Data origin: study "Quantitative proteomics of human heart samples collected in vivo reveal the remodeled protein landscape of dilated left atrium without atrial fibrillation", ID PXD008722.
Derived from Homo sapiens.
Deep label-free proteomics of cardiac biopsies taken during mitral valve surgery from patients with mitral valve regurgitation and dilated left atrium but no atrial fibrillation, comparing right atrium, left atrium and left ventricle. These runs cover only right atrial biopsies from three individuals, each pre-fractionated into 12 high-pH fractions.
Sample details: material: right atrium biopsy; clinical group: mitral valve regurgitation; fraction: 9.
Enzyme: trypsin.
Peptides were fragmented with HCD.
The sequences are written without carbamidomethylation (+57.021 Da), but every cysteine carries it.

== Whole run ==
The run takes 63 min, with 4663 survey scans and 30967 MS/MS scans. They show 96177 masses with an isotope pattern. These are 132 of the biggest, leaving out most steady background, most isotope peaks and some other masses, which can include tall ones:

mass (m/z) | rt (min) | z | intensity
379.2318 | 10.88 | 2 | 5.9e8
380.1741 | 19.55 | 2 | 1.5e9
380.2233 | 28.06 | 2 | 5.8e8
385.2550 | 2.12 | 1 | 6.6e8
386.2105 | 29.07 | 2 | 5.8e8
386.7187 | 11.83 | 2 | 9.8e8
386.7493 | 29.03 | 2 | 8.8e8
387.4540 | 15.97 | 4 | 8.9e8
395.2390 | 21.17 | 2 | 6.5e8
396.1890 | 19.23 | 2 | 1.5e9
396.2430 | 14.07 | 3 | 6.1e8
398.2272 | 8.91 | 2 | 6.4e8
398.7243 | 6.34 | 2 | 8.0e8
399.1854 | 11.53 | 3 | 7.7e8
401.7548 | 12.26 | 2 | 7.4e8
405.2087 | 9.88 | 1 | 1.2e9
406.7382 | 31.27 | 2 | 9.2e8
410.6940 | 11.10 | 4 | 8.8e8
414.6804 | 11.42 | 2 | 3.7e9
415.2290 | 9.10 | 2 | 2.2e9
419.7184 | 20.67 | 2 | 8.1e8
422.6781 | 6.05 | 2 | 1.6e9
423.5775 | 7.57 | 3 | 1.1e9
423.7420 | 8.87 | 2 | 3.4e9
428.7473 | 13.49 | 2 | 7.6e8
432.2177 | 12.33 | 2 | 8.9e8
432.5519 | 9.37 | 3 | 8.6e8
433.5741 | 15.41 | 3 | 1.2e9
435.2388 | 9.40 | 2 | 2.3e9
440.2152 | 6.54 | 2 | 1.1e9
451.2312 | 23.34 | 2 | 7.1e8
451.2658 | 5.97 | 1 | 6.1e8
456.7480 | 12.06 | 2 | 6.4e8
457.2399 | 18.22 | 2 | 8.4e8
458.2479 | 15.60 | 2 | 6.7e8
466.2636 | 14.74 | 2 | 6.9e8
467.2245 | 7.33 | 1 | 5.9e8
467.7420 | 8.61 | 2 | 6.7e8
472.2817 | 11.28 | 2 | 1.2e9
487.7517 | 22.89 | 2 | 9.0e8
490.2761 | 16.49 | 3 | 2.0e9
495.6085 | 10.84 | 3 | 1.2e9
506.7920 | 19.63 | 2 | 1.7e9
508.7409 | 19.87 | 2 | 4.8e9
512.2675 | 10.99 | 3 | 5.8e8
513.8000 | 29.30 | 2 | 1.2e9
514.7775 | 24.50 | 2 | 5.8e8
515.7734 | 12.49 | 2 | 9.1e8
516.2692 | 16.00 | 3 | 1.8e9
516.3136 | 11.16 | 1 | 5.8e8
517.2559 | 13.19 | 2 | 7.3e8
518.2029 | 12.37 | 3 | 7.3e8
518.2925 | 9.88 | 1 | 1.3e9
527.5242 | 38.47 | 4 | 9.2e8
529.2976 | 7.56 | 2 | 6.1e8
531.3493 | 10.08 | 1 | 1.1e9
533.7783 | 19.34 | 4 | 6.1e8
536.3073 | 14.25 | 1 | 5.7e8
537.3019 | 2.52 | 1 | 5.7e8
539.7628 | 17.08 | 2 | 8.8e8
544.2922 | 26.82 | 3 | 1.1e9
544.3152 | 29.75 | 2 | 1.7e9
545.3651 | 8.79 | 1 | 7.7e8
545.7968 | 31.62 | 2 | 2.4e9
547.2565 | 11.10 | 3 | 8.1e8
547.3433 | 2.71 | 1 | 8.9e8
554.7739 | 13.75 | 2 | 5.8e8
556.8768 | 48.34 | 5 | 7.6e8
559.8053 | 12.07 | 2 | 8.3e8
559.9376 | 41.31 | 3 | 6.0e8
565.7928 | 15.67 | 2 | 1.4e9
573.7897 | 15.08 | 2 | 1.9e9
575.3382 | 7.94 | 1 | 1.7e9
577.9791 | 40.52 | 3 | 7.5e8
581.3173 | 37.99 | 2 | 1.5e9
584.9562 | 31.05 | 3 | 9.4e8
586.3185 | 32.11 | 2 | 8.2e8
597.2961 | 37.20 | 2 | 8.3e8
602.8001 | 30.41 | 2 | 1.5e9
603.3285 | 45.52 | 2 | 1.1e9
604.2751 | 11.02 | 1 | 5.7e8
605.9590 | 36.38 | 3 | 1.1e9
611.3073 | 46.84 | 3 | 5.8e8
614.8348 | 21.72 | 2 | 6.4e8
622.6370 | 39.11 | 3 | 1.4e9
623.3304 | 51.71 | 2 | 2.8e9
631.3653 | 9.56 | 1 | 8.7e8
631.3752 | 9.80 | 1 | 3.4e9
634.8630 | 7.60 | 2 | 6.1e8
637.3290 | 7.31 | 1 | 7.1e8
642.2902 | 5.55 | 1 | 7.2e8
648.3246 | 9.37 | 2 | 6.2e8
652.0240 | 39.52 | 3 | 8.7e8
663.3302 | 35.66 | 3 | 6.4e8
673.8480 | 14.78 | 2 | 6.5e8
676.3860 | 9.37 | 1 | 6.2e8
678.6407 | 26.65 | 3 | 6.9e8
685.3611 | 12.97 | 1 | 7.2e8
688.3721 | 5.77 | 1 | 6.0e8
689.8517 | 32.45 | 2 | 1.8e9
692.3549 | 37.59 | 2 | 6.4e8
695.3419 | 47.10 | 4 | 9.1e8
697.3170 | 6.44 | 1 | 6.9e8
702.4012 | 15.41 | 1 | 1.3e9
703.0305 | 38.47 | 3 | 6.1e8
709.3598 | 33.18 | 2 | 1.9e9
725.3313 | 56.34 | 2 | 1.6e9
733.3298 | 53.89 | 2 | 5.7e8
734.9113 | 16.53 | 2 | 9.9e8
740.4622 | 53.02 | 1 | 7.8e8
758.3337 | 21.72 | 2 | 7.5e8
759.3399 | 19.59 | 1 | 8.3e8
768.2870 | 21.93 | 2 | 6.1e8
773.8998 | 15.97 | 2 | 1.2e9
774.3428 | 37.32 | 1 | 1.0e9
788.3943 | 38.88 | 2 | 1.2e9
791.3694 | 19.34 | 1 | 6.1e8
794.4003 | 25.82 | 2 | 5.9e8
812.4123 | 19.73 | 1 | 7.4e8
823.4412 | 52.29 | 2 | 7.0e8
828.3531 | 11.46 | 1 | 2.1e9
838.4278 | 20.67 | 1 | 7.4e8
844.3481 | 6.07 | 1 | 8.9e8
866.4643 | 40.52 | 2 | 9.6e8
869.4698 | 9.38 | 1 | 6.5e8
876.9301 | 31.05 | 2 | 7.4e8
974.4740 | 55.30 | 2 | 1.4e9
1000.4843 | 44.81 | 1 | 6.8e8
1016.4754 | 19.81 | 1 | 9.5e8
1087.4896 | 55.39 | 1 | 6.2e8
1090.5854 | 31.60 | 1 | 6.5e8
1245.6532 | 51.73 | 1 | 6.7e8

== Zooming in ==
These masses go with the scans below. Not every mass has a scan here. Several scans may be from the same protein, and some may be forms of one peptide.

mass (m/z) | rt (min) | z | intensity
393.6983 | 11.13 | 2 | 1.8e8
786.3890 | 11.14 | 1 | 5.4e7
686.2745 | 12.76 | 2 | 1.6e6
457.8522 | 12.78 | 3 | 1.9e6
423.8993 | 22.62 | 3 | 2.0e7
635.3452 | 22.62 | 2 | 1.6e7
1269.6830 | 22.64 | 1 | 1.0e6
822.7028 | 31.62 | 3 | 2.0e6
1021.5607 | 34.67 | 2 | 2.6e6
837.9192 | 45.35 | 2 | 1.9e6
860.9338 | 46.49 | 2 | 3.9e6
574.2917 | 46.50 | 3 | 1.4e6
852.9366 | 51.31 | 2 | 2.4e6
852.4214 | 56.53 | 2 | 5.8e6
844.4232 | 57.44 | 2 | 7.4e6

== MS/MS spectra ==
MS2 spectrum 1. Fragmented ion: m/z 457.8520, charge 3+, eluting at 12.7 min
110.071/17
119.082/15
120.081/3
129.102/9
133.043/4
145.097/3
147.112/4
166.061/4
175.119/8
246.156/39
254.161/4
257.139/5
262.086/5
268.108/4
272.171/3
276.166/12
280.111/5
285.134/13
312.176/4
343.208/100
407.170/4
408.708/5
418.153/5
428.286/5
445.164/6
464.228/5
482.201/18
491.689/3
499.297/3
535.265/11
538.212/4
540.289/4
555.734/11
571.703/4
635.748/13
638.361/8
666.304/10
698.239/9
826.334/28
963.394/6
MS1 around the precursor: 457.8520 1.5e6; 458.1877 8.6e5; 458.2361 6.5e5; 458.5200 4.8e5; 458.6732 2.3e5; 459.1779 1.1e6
Marked peaks: 110.071 (imm(H)) | 120.081 (imm(F)) | 129.102 (y1-18) | 133.043 (imm(C(cam))) | 147.112 (y1) | 262.086 (b2) | 445.164 (internal CFH) | 464.228 (y3) | 482.201 (y7(2+)) | 535.265 (y4) | 555.734 (y8(2+)) | 635.748 (y9(2+)) | 666.304 (y5) | 826.334 (y6) | 963.394 (y7)
What it could be:
* TCFHCMACR[+0.9840]K (0.90)

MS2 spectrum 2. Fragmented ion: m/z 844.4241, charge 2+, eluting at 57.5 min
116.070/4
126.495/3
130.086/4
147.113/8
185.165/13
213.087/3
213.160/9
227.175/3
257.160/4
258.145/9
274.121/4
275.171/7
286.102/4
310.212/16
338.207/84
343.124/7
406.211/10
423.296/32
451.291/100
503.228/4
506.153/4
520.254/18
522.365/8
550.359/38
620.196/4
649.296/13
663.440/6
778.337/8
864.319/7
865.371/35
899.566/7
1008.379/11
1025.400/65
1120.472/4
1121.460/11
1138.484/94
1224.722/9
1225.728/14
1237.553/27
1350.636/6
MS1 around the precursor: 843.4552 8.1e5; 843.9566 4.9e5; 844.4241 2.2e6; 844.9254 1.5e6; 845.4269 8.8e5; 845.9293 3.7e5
Marked peaks: 130.086 (y1-17) | 147.113 (y1) | 185.165 (internal LV-28) | 213.160 (internal LV) | 227.175 (internal LI) | 257.160 (y2-18) | 258.145 (y2-17) | 274.121 (internal LC) | 275.171 (y2) | 310.212 (a3) | 338.207 (b3) | 406.211 (y3) | 423.296 (a4) | 451.291 (b4) | 503.228 (y4-17) | 506.153 (internal CSEE) | 520.254 (y4) | 522.365 (a5) | 550.359 (b5) | 649.296 (y5) | 663.440 (b6) | 778.337 (y6) | 865.371 (y7) | 1008.379 (y8-17) | 1025.400 (y8) | 1120.472 (y9-18) | 1121.460 (y9-17) | 1138.484 (y9) | 1237.553 (y10) | 1350.636 (y11)
What it could be:
* [-17.0265]-QLILVLCSEENMQK (0.99)

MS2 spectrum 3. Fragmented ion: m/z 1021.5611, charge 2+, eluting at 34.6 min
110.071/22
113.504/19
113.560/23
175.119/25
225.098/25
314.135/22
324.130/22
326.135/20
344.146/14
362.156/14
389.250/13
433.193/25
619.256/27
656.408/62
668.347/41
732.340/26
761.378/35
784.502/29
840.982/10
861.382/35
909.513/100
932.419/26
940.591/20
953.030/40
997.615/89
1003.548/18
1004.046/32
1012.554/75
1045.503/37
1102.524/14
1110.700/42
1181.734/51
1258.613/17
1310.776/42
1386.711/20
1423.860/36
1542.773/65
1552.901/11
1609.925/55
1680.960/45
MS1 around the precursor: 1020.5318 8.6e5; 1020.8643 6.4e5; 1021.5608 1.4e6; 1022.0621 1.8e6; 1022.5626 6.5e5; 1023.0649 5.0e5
Marked peaks: 110.071 (imm(H)) | 175.119 (y1) | 225.098 (b2) | 344.146 (b3-18) | 362.156 (b3) | 389.250 (y3) | 433.193 (b4) | 619.256 (b6) | 656.408 (y6) | 732.340 (b7) | 784.502 (y7) | 840.982 (y17(2+)) | 861.382 (b8) | 909.513 (y18(2+)) | 932.419 (b9) | 940.591 (y9) | 953.030 (y19(2+)) | 997.615 (y10) | 1012.554 (precursor-18(2+)) | 1045.503 (b10) | 1102.524 (b11) | 1110.700 (y11) | 1181.734 (y12) | 1258.613 (b13) | 1310.776 (y13) | 1386.711 (b14) | 1423.860 (y14) | 1552.901 (y15) | 1609.925 (y16) | 1680.960 (y17)
What it could be:
* HSHAGELEALGGVKPAVLTR (0.99)

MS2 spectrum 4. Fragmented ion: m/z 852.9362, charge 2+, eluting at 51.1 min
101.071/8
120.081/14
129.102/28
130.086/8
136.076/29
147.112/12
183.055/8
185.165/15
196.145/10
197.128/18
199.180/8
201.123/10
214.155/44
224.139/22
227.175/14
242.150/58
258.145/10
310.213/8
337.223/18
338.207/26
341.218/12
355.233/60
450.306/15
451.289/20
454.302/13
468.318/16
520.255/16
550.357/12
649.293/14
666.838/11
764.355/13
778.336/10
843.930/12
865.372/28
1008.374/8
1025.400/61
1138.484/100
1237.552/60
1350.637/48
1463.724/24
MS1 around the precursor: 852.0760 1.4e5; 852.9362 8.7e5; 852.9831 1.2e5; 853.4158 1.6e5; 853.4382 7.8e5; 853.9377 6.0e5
Compared with scan 2, this peptide measures about 17.02 Da heavier. Shared peaks include that scan's y4, y5, y6, y7, y8, y9, y10 and y11. Shifted by that mass: that scan's b3 to 355.233, b4 to 468.318.
Marked peaks: 101.071 (a1) | 129.102 (y1-18) | 130.086 (y1-17) | 147.112 (y1) | 199.180 (internal LI-28) | 214.155 (a2) | 224.139 (b2-18) | 227.175 (internal LI) | 242.150 (b2) | 258.145 (y2-17) | 337.223 (b3-18) | 338.207 (b3-17) | 355.233 (b3) | 450.306 (b4-18) | 451.289 (b4-17) | 468.318 (b4) | 520.255 (y4) | 550.357 (b5-17) | 649.293 (y5) | 778.336 (y6) | 843.930 (precursor-18(2+)) | 865.372 (y7) | 1008.374 (y8-17) | 1025.400 (y8) | 1138.484 (y9) | 1237.552 (y10) | 1350.637 (y11) | 1463.724 (y12)
What it could be:
* QLILVLCSEENMQK (0.99)

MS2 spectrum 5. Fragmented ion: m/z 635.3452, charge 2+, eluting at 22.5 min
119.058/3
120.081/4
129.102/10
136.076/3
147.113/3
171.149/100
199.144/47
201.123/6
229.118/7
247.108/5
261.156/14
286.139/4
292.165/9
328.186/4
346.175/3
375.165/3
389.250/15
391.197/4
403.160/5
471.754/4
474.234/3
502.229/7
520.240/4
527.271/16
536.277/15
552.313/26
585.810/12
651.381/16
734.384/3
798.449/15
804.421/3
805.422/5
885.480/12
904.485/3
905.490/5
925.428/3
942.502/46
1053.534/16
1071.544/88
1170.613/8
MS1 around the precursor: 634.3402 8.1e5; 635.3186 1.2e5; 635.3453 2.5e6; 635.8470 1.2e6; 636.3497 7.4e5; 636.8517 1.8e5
Marked peaks: 120.081 (imm(F)) | 129.102 (y1-18) | 136.076 (imm(Y)) | 147.113 (y1) | 171.149 (a2) | 199.144 (b2) | 201.123 (internal VE-28) | 229.118 (internal VE) | 261.156 (y3) | 286.139 (internal VEG) | 292.165 (internal YK) | 328.186 (b3) | 389.250 (y4) | 391.197 (internal GSFV) | 471.754 (y9(2+)) | 527.271 (y10-18(2+)) | 536.277 (y10(2+)) | 552.313 (y5) | 585.810 (y11(2+)) | 651.381 (y6) | 798.449 (y7) | 885.480 (y8) | 942.502 (y9) | 1053.534 (y10-18) | 1071.544 (y10) | 1170.613 (y11)
What it could be:
* VVEGSFVYKGGK (0.99)

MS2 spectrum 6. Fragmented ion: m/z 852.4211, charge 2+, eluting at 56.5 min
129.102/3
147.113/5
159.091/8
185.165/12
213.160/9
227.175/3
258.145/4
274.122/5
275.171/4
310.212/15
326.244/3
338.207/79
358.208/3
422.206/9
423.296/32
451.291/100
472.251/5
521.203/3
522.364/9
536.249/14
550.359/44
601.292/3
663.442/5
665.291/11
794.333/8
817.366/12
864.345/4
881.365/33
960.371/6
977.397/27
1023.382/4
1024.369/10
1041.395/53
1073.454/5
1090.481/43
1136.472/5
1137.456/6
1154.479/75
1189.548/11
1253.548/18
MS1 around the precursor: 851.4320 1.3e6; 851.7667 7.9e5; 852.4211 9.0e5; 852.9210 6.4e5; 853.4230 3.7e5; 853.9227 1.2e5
Against scan 2, the neutral mass is about 15.99 Da heavier. The peaks in common include that scan's b3, b4, b5, b6, y1 and y2. Moved by the same mass: scan 2's y3 to 422.206, y4 to 536.249, y5 to 665.291, y6 to 794.333, y7 to 881.365.
Marked peaks: 129.102 (y1-18) | 147.113 (y1) | 185.165 (internal LV-28) | 213.160 (internal LV) | 227.175 (internal LI) | 258.145 (y2-17) | 274.122 (internal LC) | 275.171 (y2) | 310.212 (a3) | 326.244 (internal ILV) | 338.207 (b3) | 358.208 (y3-64) | 422.206 (y3) | 423.296 (a4) | 451.291 (b4) | 472.251 (y4-64) | 521.203 (y8(2+)) | 522.364 (a5) | 536.249 (y4) | 550.359 (b5) | 601.292 (y5-64) | 663.442 (b6) | 665.291 (y5) | 794.333 (y6) | 817.366 (y7-64) | 864.345 (y7-17) | 881.365 (y7) | 977.397 (y8-64) | 1023.382 (y8-18) | 1024.369 (y8-17) | 1041.395 (y8) | 1090.481 (y9-64) | 1136.472 (y9-18) | 1137.456 (y9-17) | 1154.479 (y9) | 1189.548 (y10-64) | 1253.548 (y10)
What it could be:
* [-17.0265]-QLILVLCSEENM[+15.9949]QK (0.99)

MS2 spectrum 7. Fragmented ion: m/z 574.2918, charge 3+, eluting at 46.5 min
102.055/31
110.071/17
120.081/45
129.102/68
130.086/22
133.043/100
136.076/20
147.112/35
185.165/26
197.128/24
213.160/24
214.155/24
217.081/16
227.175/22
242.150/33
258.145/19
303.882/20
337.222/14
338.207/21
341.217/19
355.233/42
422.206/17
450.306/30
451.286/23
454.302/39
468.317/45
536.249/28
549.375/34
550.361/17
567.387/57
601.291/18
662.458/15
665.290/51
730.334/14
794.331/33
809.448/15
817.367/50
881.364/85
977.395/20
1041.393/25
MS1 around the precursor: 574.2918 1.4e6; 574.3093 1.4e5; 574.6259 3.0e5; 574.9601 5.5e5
Relative to scan 4, the neutral mass is about 16.00 Da heavier. Shared peaks include scan 4's b2, b3, b4 and y1. Moved by the same mass: scan 4's y4 to 536.249, y5 to 665.290, y6 to 794.331, y7 to 881.364, y8 to 1041.393.
Marked peaks: 102.055 (imm(E)) | 129.102 (y1-18) | 130.086 (y1-17) | 133.043 (imm(C(cam))) | 147.112 (y1) | 185.165 (internal LV-28) | 213.160 (internal LV) | 214.155 (a2) | 217.081 (internal SE) | 227.175 (internal LI) | 242.150 (b2) | 258.145 (y2-17) | 337.222 (b3-18) | 338.207 (b3-17) | 355.233 (b3) | 422.206 (y3) | 450.306 (b4-18) | 451.286 (b4-17) | 468.317 (b4) | 536.249 (y4) | 549.375 (b5-18) | 550.361 (b5-17) | 567.387 (b5) | 601.291 (y5-64) | 662.458 (b6-18) | 665.290 (y5) | 730.334 (y6-64) | 794.331 (y6) | 817.367 (y7-64) | 881.364 (y7) | 977.395 (y8-64) | 1041.393 (y8)
What it could be:
* QLILVLCSEENM[+15.9949]QK (0.99)

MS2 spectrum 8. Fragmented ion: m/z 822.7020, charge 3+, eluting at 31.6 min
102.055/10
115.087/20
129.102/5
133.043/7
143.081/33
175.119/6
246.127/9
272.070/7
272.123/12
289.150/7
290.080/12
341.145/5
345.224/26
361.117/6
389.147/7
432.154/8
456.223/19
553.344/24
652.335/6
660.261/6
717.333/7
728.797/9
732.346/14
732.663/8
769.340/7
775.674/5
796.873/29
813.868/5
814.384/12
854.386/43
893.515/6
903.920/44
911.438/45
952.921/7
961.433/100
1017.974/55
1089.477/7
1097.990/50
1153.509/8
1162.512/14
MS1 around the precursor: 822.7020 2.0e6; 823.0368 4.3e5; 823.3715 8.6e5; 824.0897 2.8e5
Marked peaks: 102.055 (imm(E)) | 115.087 (a2) | 133.043 (imm(C(cam))) | 143.081 (b2) | 175.119 (y1) | 272.070 (internal EC-18) | 272.123 (b3) | 290.080 (internal EC) | 345.224 (y3) | 361.117 (internal AEC) | 389.147 (internal CLD) | 432.154 (b4) | 456.223 (y8(2+)) | 652.335 (y11(2+)) | 660.261 (b6) | 717.333 (y6) | 728.797 (b12(2+)) | 732.346 (y12(2+)) | 796.873 (y13(2+)) | 814.384 (y7) | 854.386 (y14(2+)) | 903.920 (y15(2+)) | 911.438 (y8) | 952.921 (y16-17(2+)) | 961.433 (y16(2+)) | 1017.974 (y17(2+)) | 1089.477 (y18-17(2+)) | 1097.990 (y18(2+)) | 1153.509 (y19-18(2+)) | 1162.512 (y19(2+))
What it could be:
* AAECLDVDECHRVPPPCDLGR (0.99)

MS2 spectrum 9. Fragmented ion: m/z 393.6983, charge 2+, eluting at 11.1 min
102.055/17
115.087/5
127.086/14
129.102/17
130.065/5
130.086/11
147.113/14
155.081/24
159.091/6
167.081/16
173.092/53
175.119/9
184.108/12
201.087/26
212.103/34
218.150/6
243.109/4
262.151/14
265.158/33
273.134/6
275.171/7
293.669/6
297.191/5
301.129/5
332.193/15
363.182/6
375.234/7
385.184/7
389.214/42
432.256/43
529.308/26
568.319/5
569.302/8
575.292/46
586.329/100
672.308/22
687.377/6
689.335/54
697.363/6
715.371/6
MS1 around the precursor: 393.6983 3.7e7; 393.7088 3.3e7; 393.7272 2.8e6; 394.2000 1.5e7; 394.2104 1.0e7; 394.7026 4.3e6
Marked peaks: 129.102 (y1-18) | 130.086 (y1-17) | 147.113 (y1) | 159.091 (imm(W)) | 184.108 (a2) | 212.103 (b2) | 218.150 (y2) | 243.109 (internal GGGA) | 275.171 (y3) | 301.129 (internal WGG) | 332.193 (y4) | 385.184 (precursor-17(2+)) | 389.214 (y5) | 575.292 (y6) | 672.308 (y7-17) | 689.335 (y7)
What it could be:
* PNWGGGAK (0.99)

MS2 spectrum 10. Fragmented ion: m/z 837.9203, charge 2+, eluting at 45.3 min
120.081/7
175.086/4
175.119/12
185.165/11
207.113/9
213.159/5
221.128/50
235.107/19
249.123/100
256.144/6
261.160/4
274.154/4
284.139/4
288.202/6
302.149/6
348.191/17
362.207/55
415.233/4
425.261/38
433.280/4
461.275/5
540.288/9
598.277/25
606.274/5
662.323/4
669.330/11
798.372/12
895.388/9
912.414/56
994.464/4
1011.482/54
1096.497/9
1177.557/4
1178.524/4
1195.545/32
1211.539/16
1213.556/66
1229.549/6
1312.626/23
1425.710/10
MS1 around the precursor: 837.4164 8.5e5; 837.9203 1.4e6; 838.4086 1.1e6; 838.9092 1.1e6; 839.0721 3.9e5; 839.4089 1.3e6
Marked peaks: no assignments
What it could be: no confident match

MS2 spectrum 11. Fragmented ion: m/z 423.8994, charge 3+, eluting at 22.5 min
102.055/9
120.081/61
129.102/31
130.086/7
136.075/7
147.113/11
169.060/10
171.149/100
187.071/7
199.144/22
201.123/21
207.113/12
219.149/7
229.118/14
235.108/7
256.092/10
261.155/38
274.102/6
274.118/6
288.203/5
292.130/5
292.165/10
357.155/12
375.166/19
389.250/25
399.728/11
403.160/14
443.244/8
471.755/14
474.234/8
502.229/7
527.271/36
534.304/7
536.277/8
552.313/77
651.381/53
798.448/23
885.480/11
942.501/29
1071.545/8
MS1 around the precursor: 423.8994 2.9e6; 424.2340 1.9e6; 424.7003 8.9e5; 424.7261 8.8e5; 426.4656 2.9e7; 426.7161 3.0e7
The same neutral mass as scan 5, at another charge and at about the same time. Recurring here: that scan's y5, y6, y7, y8, y9, y9(2+), y10 and y10(2+).
Marked peaks: 102.055 (imm(E)) | 120.081 (imm(F)) | 129.102 (y1-18) | 130.086 (y1-17) | 136.075 (imm(Y)) | 147.113 (y1) | 169.060 (internal EG-18) | 171.149 (a2) | 187.071 (internal EG) | 199.144 (b2) | 201.123 (internal VE-28) | 207.113 (internal SF-28) | 229.118 (internal VE) | 235.108 (internal SF) | 256.092 (internal EGS-18) | 261.155 (y3) | 274.102 (internal EGS) | 274.118 (internal GSF-18) | 292.130 (internal GSF) | 292.165 (internal YK) | 389.250 (y4) | 399.728 (y7(2+)) | 443.244 (y8(2+)) | 471.755 (y9(2+)) | 527.271 (y10-18(2+)) | 536.277 (y10(2+)) | 552.313 (y5) | 651.381 (y6) | 798.448 (y7) | 885.480 (y8) | 942.501 (y9) | 1071.545 (y10)
What it could be:
* VVEGSFVYKGGK (0.99)

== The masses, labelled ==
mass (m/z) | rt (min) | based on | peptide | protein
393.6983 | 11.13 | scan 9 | PNWGGGAK | CSRP3
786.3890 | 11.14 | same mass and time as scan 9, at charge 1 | PNWGGGAK | CSRP3
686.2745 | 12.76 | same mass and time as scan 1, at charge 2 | TCFHCMACR[+0.9840]K | CSRP3
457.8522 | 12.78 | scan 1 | TCFHCMACR[+0.9840]K | CSRP3
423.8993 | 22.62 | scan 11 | VVEGSFVYKGGK | GDI1
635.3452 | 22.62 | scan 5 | VVEGSFVYKGGK | GDI1
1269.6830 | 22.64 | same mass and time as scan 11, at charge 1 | VVEGSFVYKGGK | GDI1
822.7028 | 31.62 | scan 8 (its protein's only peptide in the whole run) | AAECLDVDECHRVPPPCDLGR | LTBP4 (rests on one peptide)
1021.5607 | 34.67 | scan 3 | HSHAGELEALGGVKPAVLTR | SLC4A1
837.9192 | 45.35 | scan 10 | unlabelled | -
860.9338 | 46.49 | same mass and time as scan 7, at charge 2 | QLILVLCSEENM[+15.9949]QK | LRPPRC
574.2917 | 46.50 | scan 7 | QLILVLCSEENM[+15.9949]QK | LRPPRC
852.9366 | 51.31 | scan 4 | QLILVLCSEENMQK | LRPPRC
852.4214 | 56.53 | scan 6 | [-17.0265]-QLILVLCSEENM[+15.9949]QK | LRPPRC
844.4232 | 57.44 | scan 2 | [-17.0265]-QLILVLCSEENMQK | LRPPRC

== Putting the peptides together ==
- Scans 1 and 9: 2 peptides of Cysteine and glycine-rich protein 3 (CSRP3, P50461). These scans cover residues 2-9 and 33-42 of its 194 residues.